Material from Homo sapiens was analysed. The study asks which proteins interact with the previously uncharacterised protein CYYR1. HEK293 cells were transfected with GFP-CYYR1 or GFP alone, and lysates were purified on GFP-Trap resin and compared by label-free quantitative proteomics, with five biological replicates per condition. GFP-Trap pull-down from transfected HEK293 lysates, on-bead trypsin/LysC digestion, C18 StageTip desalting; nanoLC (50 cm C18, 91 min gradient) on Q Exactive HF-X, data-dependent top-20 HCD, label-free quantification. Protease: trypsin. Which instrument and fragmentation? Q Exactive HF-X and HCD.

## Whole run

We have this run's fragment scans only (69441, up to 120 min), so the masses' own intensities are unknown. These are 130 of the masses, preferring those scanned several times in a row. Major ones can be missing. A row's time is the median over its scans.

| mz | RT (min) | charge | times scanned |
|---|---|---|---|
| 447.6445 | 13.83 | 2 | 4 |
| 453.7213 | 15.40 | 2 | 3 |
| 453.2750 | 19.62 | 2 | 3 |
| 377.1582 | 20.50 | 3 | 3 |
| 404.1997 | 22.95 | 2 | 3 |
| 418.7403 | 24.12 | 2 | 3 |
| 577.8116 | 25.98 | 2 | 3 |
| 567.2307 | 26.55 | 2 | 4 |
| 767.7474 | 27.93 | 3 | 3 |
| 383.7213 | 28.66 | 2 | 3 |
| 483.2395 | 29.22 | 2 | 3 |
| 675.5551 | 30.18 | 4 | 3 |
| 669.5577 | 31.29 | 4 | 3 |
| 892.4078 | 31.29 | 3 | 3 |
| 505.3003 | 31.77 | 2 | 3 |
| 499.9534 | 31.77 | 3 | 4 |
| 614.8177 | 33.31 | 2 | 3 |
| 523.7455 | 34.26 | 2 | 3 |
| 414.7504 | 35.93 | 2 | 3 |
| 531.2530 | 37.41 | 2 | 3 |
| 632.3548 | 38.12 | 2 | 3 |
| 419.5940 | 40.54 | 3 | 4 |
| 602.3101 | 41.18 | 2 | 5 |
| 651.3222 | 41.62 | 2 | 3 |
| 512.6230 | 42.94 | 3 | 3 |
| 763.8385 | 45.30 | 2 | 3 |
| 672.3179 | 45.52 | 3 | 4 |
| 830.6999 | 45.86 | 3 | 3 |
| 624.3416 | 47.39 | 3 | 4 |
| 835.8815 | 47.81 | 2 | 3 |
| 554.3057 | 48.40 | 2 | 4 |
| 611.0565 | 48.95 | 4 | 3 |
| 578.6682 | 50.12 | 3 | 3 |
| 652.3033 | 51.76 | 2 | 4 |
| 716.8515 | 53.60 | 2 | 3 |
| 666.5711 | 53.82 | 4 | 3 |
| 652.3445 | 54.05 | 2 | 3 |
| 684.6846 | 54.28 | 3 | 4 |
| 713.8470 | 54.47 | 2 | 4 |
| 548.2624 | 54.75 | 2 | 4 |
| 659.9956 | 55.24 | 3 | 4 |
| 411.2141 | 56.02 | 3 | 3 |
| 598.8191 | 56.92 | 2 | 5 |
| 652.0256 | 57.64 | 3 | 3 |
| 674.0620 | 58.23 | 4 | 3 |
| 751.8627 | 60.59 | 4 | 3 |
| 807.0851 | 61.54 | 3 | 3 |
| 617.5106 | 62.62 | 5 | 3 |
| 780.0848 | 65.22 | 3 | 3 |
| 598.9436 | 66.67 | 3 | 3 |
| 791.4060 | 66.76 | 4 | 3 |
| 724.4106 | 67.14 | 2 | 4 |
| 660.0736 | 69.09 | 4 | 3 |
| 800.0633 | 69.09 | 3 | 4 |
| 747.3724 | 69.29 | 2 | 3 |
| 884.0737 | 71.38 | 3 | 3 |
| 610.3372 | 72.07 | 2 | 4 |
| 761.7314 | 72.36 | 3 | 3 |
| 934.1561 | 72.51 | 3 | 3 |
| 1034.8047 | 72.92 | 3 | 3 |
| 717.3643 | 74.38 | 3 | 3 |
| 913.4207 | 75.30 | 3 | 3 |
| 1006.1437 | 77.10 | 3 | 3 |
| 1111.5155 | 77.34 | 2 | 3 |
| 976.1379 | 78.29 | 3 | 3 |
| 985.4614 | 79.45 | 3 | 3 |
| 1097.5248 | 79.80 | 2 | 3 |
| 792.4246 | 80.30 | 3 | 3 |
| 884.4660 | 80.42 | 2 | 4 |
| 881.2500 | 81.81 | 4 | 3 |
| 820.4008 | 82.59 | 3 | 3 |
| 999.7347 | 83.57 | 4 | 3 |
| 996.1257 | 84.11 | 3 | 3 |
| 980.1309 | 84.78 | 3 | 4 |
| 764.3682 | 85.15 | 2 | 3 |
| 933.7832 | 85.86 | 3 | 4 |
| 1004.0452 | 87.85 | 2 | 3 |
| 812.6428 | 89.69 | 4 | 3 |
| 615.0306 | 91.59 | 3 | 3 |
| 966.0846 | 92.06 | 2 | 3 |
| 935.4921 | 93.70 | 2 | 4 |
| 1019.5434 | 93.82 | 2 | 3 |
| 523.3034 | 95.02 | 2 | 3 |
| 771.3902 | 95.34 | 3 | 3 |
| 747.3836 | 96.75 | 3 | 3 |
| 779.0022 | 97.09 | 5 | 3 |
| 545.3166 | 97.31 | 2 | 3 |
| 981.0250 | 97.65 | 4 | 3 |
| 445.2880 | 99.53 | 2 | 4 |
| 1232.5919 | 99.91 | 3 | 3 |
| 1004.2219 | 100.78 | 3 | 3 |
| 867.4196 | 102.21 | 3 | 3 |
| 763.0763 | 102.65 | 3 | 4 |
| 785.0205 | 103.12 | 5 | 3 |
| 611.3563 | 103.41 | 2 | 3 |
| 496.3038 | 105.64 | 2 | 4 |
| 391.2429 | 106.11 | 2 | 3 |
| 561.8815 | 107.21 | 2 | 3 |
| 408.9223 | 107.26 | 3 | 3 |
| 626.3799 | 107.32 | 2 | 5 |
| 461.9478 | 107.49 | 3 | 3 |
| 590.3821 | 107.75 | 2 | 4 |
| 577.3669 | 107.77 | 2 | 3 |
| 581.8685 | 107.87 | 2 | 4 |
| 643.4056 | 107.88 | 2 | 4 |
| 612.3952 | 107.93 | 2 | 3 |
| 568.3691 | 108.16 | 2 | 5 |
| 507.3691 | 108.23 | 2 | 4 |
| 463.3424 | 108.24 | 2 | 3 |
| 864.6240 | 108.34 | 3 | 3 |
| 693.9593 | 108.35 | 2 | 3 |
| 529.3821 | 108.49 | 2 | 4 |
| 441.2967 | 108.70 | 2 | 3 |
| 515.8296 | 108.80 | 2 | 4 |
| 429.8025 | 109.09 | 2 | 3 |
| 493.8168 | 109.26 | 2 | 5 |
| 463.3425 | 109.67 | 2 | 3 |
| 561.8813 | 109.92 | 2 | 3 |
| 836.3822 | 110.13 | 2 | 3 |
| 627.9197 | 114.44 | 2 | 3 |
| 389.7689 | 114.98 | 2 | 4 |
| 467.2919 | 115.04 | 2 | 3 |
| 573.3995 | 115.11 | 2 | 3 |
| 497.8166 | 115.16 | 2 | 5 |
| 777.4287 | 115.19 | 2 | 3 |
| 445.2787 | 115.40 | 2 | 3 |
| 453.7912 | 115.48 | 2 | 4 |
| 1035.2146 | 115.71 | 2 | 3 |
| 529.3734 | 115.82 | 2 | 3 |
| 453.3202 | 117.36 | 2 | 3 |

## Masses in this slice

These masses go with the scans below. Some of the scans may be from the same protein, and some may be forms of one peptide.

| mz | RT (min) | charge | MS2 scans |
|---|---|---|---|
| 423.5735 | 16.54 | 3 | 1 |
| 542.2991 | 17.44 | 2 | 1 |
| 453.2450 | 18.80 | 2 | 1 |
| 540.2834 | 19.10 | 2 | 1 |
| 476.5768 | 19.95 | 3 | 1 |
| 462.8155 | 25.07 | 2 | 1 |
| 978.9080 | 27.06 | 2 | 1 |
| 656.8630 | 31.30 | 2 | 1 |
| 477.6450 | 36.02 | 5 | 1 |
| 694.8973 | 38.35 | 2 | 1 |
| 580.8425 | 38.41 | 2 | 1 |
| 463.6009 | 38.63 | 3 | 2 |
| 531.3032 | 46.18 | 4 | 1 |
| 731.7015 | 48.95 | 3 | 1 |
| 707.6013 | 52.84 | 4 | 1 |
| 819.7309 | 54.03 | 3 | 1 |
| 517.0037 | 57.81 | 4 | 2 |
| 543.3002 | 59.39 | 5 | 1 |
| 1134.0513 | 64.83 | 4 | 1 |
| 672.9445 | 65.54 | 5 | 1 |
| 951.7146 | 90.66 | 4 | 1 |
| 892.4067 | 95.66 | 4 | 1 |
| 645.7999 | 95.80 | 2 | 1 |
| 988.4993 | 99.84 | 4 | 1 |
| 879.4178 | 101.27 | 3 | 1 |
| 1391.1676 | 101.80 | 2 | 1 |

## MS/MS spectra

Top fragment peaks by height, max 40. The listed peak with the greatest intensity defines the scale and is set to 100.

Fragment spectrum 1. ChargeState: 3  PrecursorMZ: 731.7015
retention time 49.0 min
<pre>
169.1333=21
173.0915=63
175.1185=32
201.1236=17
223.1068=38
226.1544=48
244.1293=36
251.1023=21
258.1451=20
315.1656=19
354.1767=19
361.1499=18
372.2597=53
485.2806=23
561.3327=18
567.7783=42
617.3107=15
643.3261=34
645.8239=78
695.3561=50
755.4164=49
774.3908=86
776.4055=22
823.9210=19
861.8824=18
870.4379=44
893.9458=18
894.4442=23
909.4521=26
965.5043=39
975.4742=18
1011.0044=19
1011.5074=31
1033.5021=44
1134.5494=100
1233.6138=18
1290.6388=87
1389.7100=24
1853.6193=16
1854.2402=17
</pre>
Fragment matches: 173.09 -> b2, 244.13 -> b3, 372.26 -> y3, 861.88 -> b15 2+, 893.95 -> y15 2+, 894.44 -> y15 2+ isotope, 975.47 -> y16 2+, 1011.00 -> y17 2+, 1011.51 -> y17 2+ isotope
Proposed peptide: TAAYGHFGRDSFPWEVPKK
Posterior probability: 0.90
Competing matches: n/a

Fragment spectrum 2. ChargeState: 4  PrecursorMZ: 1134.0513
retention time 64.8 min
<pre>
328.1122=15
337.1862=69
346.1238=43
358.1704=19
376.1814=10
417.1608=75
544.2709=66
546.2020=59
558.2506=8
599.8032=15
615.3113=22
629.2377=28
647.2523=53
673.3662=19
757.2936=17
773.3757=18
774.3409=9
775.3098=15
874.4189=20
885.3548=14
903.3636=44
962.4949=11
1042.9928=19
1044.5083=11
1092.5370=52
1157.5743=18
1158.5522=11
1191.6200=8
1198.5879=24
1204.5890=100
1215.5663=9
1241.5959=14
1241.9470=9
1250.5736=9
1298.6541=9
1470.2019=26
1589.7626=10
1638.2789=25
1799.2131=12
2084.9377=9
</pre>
Fragment matches: -
Proposed peptide: unassigned

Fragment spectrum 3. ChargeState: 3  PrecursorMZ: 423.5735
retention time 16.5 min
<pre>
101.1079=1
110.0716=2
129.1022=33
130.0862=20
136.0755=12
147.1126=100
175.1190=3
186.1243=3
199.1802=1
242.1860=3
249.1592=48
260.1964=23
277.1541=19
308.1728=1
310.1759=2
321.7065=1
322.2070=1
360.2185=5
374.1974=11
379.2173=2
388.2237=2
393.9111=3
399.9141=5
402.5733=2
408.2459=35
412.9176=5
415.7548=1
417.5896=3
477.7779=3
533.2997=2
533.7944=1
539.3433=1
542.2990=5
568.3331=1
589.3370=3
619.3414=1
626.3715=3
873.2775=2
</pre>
Fragment matches: 101.11 -> imm(K), 110.07 -> imm(H), 129.10 -> y1-H2O, 130.09 -> y1-NH3, 147.11 -> y1, 186.12 -> b2, 477.78 -> y9 2+, 533.30 -> y10-H2O 2+, 539.34 -> y4, 542.30 -> y10 2+, 626.37 -> y5
Proposed peptide: GKEGSALSHVRK
Posterior probability: 0.90
Competing matches: n/a

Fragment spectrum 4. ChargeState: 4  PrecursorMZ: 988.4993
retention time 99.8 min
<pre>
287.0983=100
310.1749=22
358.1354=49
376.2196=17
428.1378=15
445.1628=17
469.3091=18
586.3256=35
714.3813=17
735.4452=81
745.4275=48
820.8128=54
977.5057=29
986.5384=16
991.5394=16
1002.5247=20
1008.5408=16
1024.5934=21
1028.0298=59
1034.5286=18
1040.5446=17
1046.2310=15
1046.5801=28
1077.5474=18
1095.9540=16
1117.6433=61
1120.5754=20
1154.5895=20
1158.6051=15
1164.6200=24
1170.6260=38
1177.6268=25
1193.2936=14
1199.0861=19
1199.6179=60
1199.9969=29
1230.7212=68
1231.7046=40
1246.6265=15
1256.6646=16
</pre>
Fragment matches: 469.31 -> y4, 977.51 -> y19 2+, 1028.03 -> b18 2+, 1077.55 -> y21 2+, 1120.58 -> b9, 1199.09 -> y23 2+, 1246.63 -> y24-H2O 2+, 1256.66 -> y12
Proposed peptide: LVEWHQLDVSSFLDQVTGFLGEHGQLDGLSSSPPKK
Posterior probability: 0.60
Competing matches: n/a

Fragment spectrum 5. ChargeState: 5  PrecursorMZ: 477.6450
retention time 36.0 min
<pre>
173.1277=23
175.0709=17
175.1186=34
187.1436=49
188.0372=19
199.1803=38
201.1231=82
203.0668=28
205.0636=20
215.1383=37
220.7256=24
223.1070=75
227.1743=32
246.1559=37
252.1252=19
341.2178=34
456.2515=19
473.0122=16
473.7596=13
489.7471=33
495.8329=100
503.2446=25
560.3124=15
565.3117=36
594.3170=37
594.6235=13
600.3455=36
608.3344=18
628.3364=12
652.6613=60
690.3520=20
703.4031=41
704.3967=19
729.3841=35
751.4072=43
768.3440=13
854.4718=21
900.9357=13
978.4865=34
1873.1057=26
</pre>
Fragment matches: 173.13 -> a2, 201.12 -> b2, 252.13 -> y5 2+, 489.75 -> y9 2+, 503.24 -> y5, 652.66 -> y18 3+, 690.35 -> y19 3+, 978.49 -> y9
Proposed peptide: LSDIGVEDKSSFKPYSKPGSDK
Posterior probability: 0.60
Competing matches: n/a

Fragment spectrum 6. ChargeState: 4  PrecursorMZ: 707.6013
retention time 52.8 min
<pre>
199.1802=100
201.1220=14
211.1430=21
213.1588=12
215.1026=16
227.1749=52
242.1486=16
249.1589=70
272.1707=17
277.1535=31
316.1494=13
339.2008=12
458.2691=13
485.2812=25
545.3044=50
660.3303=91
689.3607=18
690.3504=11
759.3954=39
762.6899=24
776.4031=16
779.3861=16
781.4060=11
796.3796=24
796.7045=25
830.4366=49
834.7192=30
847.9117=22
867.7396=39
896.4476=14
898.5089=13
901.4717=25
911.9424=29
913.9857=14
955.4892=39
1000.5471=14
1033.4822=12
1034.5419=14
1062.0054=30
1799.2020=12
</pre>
Fragment matches: 199.18 -> a2, 227.17 -> b2, 316.15 -> int. VDT, 762.69 -> y22 3+, 779.39 -> y15 2+, 781.41 -> y6, 796.38 -> y23 3+, 834.72 -> y24 3+, 847.91 -> y16 2+, 867.74 -> y25 3+, 896.45 -> y7, 911.94 -> y18 2+, 1033.48 -> y20 2+, 1062.01 -> y21 2+
Proposed peptide: IIVDTYGGWGAHGGGAFSGKDYTKVDR
Posterior probability: 0.90
Competing matches: n/a
Further peaks fit a co-eluting peptide: YILKQQQEEAEKPLQVAAVDSSVPR, 4+, precursor 707.38. Ions: 272.17 -> y2, 277.15 -> b2, 458.27 -> y4, 545.30 -> y5, 660.33 -> y6, 759.40 -> y7, 830.44 -> y8, 901.47 -> y9

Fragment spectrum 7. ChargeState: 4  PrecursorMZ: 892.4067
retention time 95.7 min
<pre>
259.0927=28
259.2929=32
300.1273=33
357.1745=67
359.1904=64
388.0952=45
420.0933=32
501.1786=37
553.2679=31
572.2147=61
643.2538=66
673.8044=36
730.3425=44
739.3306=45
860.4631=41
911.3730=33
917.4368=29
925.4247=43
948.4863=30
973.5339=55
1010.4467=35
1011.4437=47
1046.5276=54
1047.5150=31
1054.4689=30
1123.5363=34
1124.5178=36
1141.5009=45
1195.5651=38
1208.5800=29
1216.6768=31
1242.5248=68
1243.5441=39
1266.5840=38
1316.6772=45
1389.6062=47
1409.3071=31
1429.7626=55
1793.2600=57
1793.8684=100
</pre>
Fragment matches: 359.19 -> y3, 553.27 -> y5, 739.33 -> y7, 925.42 -> y9, 1054.47 -> y10, 1141.50 -> y11, 1389.61 -> y13
Proposed peptide: (ac)-MNGQLNGFHEAFIEEGTFLFTSESVGEGHPDK
Posterior probability: 0.60
Competing matches: n/a

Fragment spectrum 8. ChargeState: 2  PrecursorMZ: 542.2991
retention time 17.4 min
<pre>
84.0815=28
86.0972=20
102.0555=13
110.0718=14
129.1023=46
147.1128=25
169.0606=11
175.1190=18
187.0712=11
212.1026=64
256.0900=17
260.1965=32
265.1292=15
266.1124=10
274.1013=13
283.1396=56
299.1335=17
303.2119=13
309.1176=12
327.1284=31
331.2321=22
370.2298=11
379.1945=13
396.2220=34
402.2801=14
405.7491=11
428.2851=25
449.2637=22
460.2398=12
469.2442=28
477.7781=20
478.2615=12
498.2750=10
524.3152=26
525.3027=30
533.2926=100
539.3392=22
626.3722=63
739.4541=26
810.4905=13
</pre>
Relative to scan 3, the neutral mass is about 185.12 Da lighter. The peaks in common include scan 3's y1, y4, y5 and y9 2+.
Fragment matches: 84.08 -> imm(K-NH3), 86.10 -> imm(L/I), 102.06 -> a1, 110.07 -> imm(H), 129.10 -> y1-H2O, 147.11 -> y1, 169.06 -> b2-H2O, 187.07 -> b2, 256.09 -> b3-H2O, 274.10 -> b3, 303.21 -> y2, 327.13 -> b4-H2O, 370.23 -> y6 2+, 402.28 -> y3, 405.75 -> y7 2+, 449.26 -> y8 2+, 460.24 -> b9-H2O 2+, 469.24 -> b9 2+, 477.78 -> y9 2+, 533.29 -> precursor-H2O 2+, 539.34 -> y4, 626.37 -> y5, 739.45 -> y6, 810.49 -> y7
Proposed peptide: EGSALSHVRK
Posterior probability: 0.99
Competing matches: n/a

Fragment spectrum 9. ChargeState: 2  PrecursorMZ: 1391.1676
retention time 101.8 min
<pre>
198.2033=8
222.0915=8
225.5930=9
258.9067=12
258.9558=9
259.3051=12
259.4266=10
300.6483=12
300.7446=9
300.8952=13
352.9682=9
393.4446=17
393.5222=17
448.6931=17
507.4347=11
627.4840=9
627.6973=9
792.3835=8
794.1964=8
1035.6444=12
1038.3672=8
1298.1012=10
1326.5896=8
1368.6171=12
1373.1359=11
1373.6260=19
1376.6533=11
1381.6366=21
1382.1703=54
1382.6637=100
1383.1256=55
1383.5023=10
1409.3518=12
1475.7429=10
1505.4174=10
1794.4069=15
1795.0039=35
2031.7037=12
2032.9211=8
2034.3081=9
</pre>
Fragment matches: -
Proposed peptide: no confident match

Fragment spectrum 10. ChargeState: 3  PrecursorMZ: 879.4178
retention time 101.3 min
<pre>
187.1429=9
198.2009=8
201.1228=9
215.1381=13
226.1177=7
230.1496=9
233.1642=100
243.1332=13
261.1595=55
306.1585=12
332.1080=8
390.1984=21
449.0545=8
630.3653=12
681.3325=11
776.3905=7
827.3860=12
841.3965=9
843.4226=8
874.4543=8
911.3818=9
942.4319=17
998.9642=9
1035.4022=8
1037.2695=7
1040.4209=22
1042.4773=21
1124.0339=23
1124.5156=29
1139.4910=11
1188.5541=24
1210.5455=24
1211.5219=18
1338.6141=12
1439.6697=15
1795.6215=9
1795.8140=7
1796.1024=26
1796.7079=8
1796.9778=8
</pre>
Fragment matches: 187.14 -> int. IT-CO, 201.12 -> int. SI, 215.14 -> int. IT, 230.15 -> int. TK, 233.16 -> a2, 243.13 -> int. LE, 261.16 -> b2, 306.16 -> y2, 332.11 -> int. SDE, 390.20 -> b3, 681.33 -> y5, 841.40 -> y14 2+, 911.38 -> y7, 942.43 -> y16 2+, 998.96 -> y17 2+, 1040.42 -> y8, 1042.48 -> y18 2+, 1124.03 -> y19 2+, 1139.49 -> y9, 1188.55 -> y20 2+, 1210.55 -> y10, 1338.61 -> y11, 1439.67 -> y12
Proposed peptide: FLEYSISDEITKAVEDDFVEMR
Posterior probability: 0.99
Competing matches: n/a

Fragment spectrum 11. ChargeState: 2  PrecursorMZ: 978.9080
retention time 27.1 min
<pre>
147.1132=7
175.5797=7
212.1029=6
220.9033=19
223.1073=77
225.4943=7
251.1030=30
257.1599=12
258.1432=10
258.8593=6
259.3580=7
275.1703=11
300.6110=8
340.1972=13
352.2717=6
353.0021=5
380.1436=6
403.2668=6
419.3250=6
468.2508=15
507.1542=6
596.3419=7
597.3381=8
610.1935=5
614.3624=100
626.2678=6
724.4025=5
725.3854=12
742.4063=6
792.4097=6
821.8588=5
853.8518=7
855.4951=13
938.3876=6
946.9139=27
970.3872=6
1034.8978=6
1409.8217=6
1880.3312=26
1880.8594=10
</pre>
Fragment matches: 147.11 -> y1, 212.10 -> int. PN, 223.11 -> a2, 251.10 -> b2, 257.16 -> y2-H2O, 258.14 -> y2-NH3, 275.17 -> y2, 340.20 -> int. PNK, 380.14 -> b3, 403.27 -> y3, 597.34 -> y5-NH3, 610.19 -> b5, 614.36 -> y5, 725.39 -> y6-NH3, 742.41 -> y6, 821.86 -> y14-CH4SO 2+, 853.85 -> y14 2+, 855.50 -> y7, 970.39 -> precursor-NH3 2+
Proposed peptide: SYEDDDDM(ox)DLQPNKQK
Posterior probability: 0.99
Competing matches: n/a

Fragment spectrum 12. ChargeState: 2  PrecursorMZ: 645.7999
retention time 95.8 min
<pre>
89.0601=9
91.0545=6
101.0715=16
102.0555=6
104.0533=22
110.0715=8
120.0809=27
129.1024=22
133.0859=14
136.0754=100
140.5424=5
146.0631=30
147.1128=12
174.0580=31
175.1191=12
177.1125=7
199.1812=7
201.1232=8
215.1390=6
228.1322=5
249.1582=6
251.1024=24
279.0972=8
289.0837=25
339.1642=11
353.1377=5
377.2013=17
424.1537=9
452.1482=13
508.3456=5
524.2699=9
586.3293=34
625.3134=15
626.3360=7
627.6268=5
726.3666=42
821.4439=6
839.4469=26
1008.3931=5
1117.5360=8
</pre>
Fragment matches: 102.06 -> imm(E), 104.05 -> imm(M), 120.08 -> imm(F), 129.10 -> y1-H2O, 136.08 -> imm(Y), 146.06 -> a1, 147.11 -> y1, 174.06 -> b1, 215.14 -> int. LT, 251.10 -> int. DY-CO, 279.10 -> int. DY, 289.08 -> b2, 377.20 -> y3, 424.15 -> a3, 452.15 -> b3, 524.27 -> y4, 625.31 -> y5, 726.37 -> y6, 821.44 -> y7-H2O, 839.45 -> y7, 1117.54 -> y9
Proposed peptide: (ac)-MDYLTTFTEK
Posterior probability: 0.99
Competing matches: n/a

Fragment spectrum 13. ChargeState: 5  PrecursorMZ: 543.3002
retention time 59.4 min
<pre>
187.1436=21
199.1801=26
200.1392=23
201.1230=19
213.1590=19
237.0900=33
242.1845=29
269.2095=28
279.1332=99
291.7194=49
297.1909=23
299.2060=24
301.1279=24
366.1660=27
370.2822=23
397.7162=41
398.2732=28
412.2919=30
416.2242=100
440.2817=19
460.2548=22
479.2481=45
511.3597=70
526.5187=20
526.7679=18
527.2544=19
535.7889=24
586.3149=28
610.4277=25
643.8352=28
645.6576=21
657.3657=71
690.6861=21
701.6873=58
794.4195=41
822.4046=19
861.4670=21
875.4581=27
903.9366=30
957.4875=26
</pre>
Fragment matches: 200.14 -> int. KA, 213.16 -> b2, 242.18 -> int. IK, 297.19 -> int. PAK, 299.21 -> int. KAV, 301.13 -> int. YH, 397.72 -> y7 2+, 398.27 -> int. KAVV, 412.29 -> b4, 416.22 -> y4, 460.25 -> int. PAKY, 479.25 -> y8 2+, 511.36 -> b5, 527.25 -> y5-NH3, 535.79 -> y9 2+, 586.31 -> y10 2+, 610.43 -> b6, 645.66 -> y16 3+, 657.37 -> y6, 701.69 -> y18 3+, 794.42 -> y7, 822.40 -> y14 2+, 903.94 -> y15 2+, 957.49 -> y8
Proposed peptide: VIKAVVPAKYLDEDTIYHLQPSGR
Posterior probability: 0.99
Competing matches: n/a

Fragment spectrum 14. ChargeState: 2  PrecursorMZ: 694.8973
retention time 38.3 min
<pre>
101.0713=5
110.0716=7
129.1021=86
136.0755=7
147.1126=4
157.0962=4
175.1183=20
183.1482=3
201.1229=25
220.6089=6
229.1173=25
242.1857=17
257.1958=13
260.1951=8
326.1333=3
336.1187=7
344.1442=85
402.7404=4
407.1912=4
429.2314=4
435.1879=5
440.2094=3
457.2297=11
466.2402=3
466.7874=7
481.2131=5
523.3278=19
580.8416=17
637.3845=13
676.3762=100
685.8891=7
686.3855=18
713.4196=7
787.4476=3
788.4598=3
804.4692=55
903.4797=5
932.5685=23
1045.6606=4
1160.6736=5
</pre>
Fragment matches: 101.07 -> imm(Q), 136.08 -> imm(Y), 175.12 -> y1, 201.12 -> a2, 229.12 -> b2, 242.19 -> int. LK, 257.20 -> int. KK, 326.13 -> b3-H2O, 344.14 -> b3, 402.74 -> y6 2+, 429.23 -> a4, 457.23 -> b4, 466.24 -> y3, 466.79 -> y7 2+, 523.33 -> y8 2+, 580.84 -> y9 2+, 637.38 -> y10 2+, 676.38 -> y5, 685.89 -> precursor-H2O 2+, 686.39 -> precursor-NH3 2+, 713.42 -> b6, 787.45 -> y6-NH3, 804.47 -> y6, 932.57 -> y7, 1045.66 -> y8, 1160.67 -> y9
Proposed peptide: DLDLKKPIYQR
Posterior probability: 0.99
Competing matches: n/a

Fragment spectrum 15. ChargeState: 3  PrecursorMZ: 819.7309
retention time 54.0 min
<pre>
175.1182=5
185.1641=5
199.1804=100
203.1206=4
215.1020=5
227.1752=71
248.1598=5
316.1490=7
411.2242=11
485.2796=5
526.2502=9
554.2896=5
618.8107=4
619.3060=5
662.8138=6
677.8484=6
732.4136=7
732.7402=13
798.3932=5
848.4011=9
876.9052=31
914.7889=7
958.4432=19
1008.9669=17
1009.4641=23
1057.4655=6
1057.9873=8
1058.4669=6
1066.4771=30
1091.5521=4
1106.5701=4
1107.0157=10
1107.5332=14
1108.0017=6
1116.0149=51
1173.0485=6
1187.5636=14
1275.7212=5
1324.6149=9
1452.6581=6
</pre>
Relative to scan 6, this peptide measures about 370.21 Da lighter. The peaks in common include scan 6's b2. Moved by the same mass, divided by the ion's charge: scan 6's y7 to 526.25 (y4 here), y16 2+ to 662.81 (y13 2+ here), y21 2+ to 876.91 (y18 2+ here).
Fragment matches: 199.18 -> a2, 215.10 -> int. VD, 227.18 -> b2, 248.16 -> y2, 316.15 -> int. VDT, 411.22 -> y3, 526.25 -> y4, 662.81 -> y13 2+, 798.39 -> y7, 848.40 -> y17 2+, 876.91 -> y18 2+, 958.44 -> y19 2+, 1008.97 -> y20 2+, 1009.46 -> y20 2+ isotope, 1057.47 -> y21-H2O 2+, 1066.48 -> y21 2+, 1107.02 -> y22-H2O 2+, 1116.01 -> y22 2+, 1187.56 -> y12, 1324.61 -> y13, 1452.66 -> y15
Proposed peptide: IIVDTYGGWGAHGGGAFSGKDYTK
Posterior probability: 0.99
Competing matches: n/a

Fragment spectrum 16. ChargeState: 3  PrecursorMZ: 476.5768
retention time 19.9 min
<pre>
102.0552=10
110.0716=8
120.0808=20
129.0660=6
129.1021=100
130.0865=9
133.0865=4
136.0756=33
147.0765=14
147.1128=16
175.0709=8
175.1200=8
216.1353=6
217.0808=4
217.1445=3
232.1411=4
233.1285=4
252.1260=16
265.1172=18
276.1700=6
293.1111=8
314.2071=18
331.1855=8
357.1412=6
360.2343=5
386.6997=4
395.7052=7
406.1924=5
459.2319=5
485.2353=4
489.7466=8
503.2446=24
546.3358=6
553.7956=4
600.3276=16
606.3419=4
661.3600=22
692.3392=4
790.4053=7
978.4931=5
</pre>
Fragment matches: 120.08 -> imm(F), 129.10 -> y1-H2O, 130.09 -> y1-NH3, 136.08 -> imm(Y), 147.08 -> a2, 147.11 -> y1, 175.07 -> b2, 252.13 -> y5 2+, 357.14 -> int. PGSD, 406.19 -> y4, 485.24 -> y5-H2O, 489.75 -> y9 2+, 503.24 -> y5, 553.80 -> y10 2+, 692.34 -> b6-H2O, 978.49 -> y9
Proposed peptide: SSFKPYSKPGSDK
Posterior probability: 0.99
Competing matches: n/a

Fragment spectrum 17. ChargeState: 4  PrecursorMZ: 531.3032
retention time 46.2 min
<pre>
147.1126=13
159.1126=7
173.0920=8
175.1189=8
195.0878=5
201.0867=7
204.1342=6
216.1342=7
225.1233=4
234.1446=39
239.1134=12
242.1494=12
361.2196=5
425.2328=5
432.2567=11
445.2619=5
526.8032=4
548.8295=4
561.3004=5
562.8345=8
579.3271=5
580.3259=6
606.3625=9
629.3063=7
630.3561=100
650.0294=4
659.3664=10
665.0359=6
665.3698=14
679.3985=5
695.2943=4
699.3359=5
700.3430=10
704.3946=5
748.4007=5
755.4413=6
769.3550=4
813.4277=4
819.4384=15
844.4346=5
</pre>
Fragment matches: 147.11 -> y1, 173.09 -> int. AE-CO, 201.09 -> int. AE, 216.13 -> y2-H2O, 234.14 -> y2, 526.80 -> precursor-H2O 4+, 562.83 -> b10 2+, 630.36 -> b16 3+, 659.37 -> b17 3+, 704.39 -> b12 2+
Proposed peptide: LAELRRNGTLPWLRPDSK
Posterior probability: 0.60
Competing matches: n/a

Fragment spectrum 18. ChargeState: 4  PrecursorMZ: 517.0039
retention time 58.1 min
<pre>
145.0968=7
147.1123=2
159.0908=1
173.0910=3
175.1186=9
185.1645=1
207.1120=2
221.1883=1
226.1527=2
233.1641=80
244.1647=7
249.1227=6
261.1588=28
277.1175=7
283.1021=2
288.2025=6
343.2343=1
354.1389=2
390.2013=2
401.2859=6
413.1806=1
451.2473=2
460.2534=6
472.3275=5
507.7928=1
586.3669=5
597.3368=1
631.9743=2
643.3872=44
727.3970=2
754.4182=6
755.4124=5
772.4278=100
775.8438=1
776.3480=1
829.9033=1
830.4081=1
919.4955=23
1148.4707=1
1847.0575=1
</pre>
Relative to scan 1, the neutral mass is about 128.10 Da lighter. Recurring here: scan 1's b2. Shifted by that mass, divided by the ion's charge: that scan's y3 to 244.16 (y2 here), y15 2+ to 829.90 (y14 2+ here).
Fragment matches: 145.10 -> a2, 147.11 -> y1, 159.09 -> imm(W), 173.09 -> b2, 226.15 -> y2-H2O, 244.16 -> y2, 343.23 -> y3, 755.41 -> y6, 829.90 -> y14 2+, 830.41 -> y14 2+ isotope
Proposed peptide: TAAYGHFGRDSFPWEVPK
Posterior probability: 0.90
Competing matches: n/a

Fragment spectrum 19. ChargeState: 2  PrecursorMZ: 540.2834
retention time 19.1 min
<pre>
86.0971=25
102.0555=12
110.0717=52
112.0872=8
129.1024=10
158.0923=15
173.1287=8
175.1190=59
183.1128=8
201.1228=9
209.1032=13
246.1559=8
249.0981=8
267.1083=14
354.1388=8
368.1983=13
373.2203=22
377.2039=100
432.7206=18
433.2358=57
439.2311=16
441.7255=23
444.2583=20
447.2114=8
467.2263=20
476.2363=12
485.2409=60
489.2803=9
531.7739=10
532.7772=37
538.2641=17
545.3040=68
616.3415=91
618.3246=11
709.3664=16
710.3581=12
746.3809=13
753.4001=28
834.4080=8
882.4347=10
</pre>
Fragment matches: 112.09 -> imm(R-NH3), 158.09 -> y1-NH3, 175.12 -> y1, 246.16 -> y2, 433.24 -> y8 2+, 531.77 -> precursor-NH3 2+, 709.37 -> y7, 834.41 -> b8
Proposed peptide: VDRSAAYAAR
Posterior probability: 0.90
Competing matches: n/a

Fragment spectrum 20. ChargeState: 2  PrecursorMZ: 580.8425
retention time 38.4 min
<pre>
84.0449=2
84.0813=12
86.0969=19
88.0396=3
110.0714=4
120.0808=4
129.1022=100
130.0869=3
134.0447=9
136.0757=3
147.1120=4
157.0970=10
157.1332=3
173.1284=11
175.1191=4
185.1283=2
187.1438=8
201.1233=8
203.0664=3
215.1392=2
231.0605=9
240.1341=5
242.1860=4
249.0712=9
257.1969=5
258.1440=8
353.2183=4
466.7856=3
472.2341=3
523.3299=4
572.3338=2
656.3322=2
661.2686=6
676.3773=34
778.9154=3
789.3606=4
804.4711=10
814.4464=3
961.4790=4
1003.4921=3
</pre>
Compared with scan 14, this peptide measures about 228.11 Da lighter. Recurring here: that scan's y1, y5, y6, y7 2+ and y8 2+.
Fragment matches: 84.04 -> imm(Q-NH3), 84.08 -> imm(K-NH3), 86.10 -> imm(L/I), 88.04 -> a1, 136.08 -> imm(Y), 175.12 -> y1, 201.12 -> a2, 466.79 -> y7 2+, 523.33 -> y8 2+, 572.33 -> precursor-NH3 2+, 676.38 -> y5, 804.47 -> y6
Proposed peptide: DLKKPIYQR
Posterior probability: 0.99
Competing matches: n/a

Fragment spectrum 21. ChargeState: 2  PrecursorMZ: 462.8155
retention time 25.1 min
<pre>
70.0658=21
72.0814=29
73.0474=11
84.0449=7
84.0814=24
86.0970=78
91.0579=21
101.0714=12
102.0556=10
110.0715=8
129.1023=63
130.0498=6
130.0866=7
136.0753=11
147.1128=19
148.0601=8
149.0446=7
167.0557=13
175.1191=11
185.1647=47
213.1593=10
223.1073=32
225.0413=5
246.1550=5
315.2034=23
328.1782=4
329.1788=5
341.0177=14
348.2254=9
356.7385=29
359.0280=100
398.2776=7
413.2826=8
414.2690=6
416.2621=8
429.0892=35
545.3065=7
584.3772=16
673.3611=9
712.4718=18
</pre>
Fragment matches: 70.07 -> imm(P), 72.08 -> imm(V), 84.08 -> imm(K-NH3), 86.10 -> imm(L/I), 129.10 -> y1-H2O, 130.09 -> y1-NH3, 147.11 -> y1, 185.16 -> a2, 213.16 -> b2, 315.20 -> y3, 348.23 -> y7-NH3 2+, 356.74 -> y7 2+, 398.28 -> int. KAVV, 413.28 -> y8 2+, 414.27 -> y4, 584.38 -> y6, 712.47 -> y7
Proposed peptide: VIKAVVPAK
Posterior probability: 0.99
Competing matches: n/a

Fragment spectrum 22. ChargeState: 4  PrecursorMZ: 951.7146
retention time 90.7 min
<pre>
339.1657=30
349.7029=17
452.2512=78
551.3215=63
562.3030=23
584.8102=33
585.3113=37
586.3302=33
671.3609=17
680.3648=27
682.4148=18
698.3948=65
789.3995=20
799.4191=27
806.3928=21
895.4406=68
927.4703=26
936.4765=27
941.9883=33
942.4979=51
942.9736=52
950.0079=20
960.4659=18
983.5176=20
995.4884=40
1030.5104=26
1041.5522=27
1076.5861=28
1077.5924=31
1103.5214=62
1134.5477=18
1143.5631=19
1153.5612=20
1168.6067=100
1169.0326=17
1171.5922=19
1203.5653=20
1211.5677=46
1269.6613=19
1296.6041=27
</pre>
Fragment matches: 339.17 -> b3-H2O, 349.70 -> y7 2+, 452.25 -> b4-H2O, 698.39 -> y7, 789.40 -> y15 2+, 799.42 -> b7, 895.44 -> y17 2+, 995.49 -> y19 2+, 1041.55 -> y10, 1103.52 -> y21 2+, 1211.57 -> y23 2+, 1269.66 -> b13, 1296.60 -> y25 2+
Proposed peptide: LQDISELLATGAGLSESEAEPDGDHNITELPQAVAGR
Posterior probability: 0.90
Competing matches: n/a

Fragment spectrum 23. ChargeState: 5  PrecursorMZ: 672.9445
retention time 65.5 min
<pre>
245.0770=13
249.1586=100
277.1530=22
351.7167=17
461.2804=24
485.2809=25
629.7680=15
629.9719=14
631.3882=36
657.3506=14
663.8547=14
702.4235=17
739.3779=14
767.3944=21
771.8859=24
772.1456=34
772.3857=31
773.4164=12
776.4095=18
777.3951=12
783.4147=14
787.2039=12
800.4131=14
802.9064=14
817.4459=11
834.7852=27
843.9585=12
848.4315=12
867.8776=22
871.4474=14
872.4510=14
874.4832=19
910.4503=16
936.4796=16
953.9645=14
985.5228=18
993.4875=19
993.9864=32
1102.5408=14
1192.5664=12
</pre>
Fragment matches: 249.16 -> a2, 277.15 -> b2, 351.72 -> y7 2+, 461.28 -> y4, 631.39 -> y6, 657.35 -> y20 3+, 663.85 -> y14 2+, 702.42 -> y7, 783.41 -> y23 3+, 800.41 -> y8-NH3, 817.45 -> y8, 874.48 -> y9, 985.52 -> y20 2+
Proposed peptide: YLDEDTIYHLQPSGRFVIGGPQGDAGLTGRK
Posterior probability: 0.90
Competing matches: n/a

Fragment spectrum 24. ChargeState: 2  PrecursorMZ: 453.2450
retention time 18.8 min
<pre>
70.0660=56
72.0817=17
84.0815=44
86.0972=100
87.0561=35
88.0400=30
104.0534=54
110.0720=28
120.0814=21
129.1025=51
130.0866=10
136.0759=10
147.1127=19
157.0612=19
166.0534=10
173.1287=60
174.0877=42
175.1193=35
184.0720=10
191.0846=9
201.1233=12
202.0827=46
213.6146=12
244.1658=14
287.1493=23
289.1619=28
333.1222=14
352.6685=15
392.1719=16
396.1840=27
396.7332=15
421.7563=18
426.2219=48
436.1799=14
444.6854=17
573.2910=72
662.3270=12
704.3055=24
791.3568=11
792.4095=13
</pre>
Fragment matches: 70.07 -> imm(P), 84.08 -> imm(K-NH3), 86.10 -> imm(L/I), 87.06 -> imm(N), 88.04 -> imm(D), 129.10 -> y1-H2O, 130.09 -> y1-NH3, 136.08 -> imm(Y), 147.11 -> y1, 244.17 -> y2, 662.33 -> b5, 792.41 -> y6
Proposed peptide: LNDRYPK
Posterior probability: 0.95
Competing matches: n/a
Further peaks fit a co-eluting peptide: NSMFHNR, 2+, precursor 453.21. Ions: 175.12 -> y1, 202.08 -> b2, 289.16 -> y2, 333.12 -> b3, 426.22 -> y3, 573.29 -> y4, 791.36 -> y6

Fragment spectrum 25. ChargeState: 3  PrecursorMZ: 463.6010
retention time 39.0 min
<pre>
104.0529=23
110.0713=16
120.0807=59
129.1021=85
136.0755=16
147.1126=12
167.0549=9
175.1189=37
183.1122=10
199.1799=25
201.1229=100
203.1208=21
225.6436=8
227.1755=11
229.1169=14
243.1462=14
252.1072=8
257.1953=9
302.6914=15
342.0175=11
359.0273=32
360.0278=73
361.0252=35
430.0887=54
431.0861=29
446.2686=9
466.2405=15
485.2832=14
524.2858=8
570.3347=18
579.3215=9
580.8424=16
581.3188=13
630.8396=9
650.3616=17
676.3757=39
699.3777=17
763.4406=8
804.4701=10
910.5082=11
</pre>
Same neutral mass as scan 14, in a different charge state. The peaks in common include scan 14's b2, y1, y3, y5, y6 and y9 2+.
Fragment matches: 136.08 -> imm(Y), 175.12 -> y1, 201.12 -> a2, 229.12 -> b2, 466.24 -> y3, 579.32 -> y4, 580.84 -> y9 2+, 676.38 -> y5, 804.47 -> y6
Proposed peptide: DLDLKKPIYQR
Posterior probability: 0.99
Competing matches: n/a

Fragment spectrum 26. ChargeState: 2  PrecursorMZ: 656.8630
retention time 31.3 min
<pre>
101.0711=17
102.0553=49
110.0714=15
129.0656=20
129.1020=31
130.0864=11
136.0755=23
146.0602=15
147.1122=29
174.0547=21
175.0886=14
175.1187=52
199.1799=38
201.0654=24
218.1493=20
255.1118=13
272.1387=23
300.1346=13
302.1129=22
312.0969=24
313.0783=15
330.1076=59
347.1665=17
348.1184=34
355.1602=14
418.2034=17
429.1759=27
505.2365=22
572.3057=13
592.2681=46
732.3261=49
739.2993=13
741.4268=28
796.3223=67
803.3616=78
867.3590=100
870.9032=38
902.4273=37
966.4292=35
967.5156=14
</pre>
Fragment matches: 101.07 -> imm(Q), 102.06 -> imm(E), 129.10 -> y1-H2O, 130.09 -> y1-NH3, 147.11 -> y1, 218.15 -> y2, 572.31 -> y5, 741.43 -> b6, 967.52 -> b8
Proposed peptide: REQITLPEQAK
Posterior probability: 0.90
Competing matches: n/a

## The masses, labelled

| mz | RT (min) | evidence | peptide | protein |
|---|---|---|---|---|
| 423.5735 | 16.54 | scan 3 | GKEGSALSHVRK | LSM12 |
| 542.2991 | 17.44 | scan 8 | EGSALSHVRK | LSM12 |
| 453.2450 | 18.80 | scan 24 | LNDRYPK | TUBG1 (or a close relative) |
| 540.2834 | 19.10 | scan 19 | VDRSAAYAAR | MAT2A (or a close relative) |
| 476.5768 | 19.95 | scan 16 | SSFKPYSKPGSDK | ZNF503 |
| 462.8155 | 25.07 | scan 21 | VIKAVVPAK | MAT2A |
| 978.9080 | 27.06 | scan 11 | SYEDDDDM(ox)DLQPNKQK | MCMBP |
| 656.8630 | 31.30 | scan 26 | REQITLPEQAK | UBXN7 |
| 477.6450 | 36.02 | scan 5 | LSDIGVEDKSSFKPYSKPGSDK (uncertain) | ZNF503, if the peptide is right |
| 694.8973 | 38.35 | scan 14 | DLDLKKPIYQR | MAT2A |
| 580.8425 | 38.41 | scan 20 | DLKKPIYQR | MAT2A |
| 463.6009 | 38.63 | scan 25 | DLDLKKPIYQR | MAT2A |
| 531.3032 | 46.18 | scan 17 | LAELRRNGTLPWLRPDSK (uncertain) | MAT2A, if the peptide is right |
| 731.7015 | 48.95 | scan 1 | TAAYGHFGRDSFPWEVPKK | MAT2A |
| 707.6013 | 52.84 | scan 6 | IIVDTYGGWGAHGGGAFSGKDYTKVDR | MAT2A (or a close relative) |
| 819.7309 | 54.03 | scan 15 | IIVDTYGGWGAHGGGAFSGKDYTK | MAT2A (or a close relative) |
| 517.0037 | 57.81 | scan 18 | TAAYGHFGRDSFPWEVPK | MAT2A |
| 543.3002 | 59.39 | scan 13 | VIKAVVPAKYLDEDTIYHLQPSGR | MAT2A |
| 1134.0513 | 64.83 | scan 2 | unassigned | - |
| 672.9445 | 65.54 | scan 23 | YLDEDTIYHLQPSGRFVIGGPQGDAGLTGRK | MAT2A |
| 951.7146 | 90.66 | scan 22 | LQDISELLATGAGLSESEAEPDGDHNITELPQAVAGR | PPAN |
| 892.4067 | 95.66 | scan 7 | (ac)-MNGQLNGFHEAFIEEGTFLFTSESVGEGHPDK (uncertain) | MAT2A, if the peptide is right |
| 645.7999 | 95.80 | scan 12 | (ac)-MDYLTTFTEK | OXR1 |
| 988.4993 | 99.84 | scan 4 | LVEWHQLDVSSFLDQVTGFLGEHGQLDGLSSSPPKK (uncertain) | UBXN7, if the peptide is right |
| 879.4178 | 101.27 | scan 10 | FLEYSISDEITKAVEDDFVEMR | MCMBP |
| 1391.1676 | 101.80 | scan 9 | unassigned | - |

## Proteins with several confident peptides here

- Scans 1, 6, 13, 14, 15, 18, 19, 20, 21, 23 and 25: 10 peptides of S-adenosylmethionine synthase isoform type-2 (MAT2A, P31153). These scans cover residues 226-299 and 363-392 of its 395 residues. 3 of the peptides could also come from a close relative. Scans 7 and 17 may belong here too.
- Scans 3 and 8: 2 peptides of Protein LSM12 (LSM12, Q3MHD2). These scans cover residues 153-164 of its 195 residues.
- Scans 10 and 11: 2 peptides of Mini-chromosome maintenance complex-binding protein (MCMBP, Q9BTE3). These scans cover residues 167-182 and 560-581 of its 642 residues.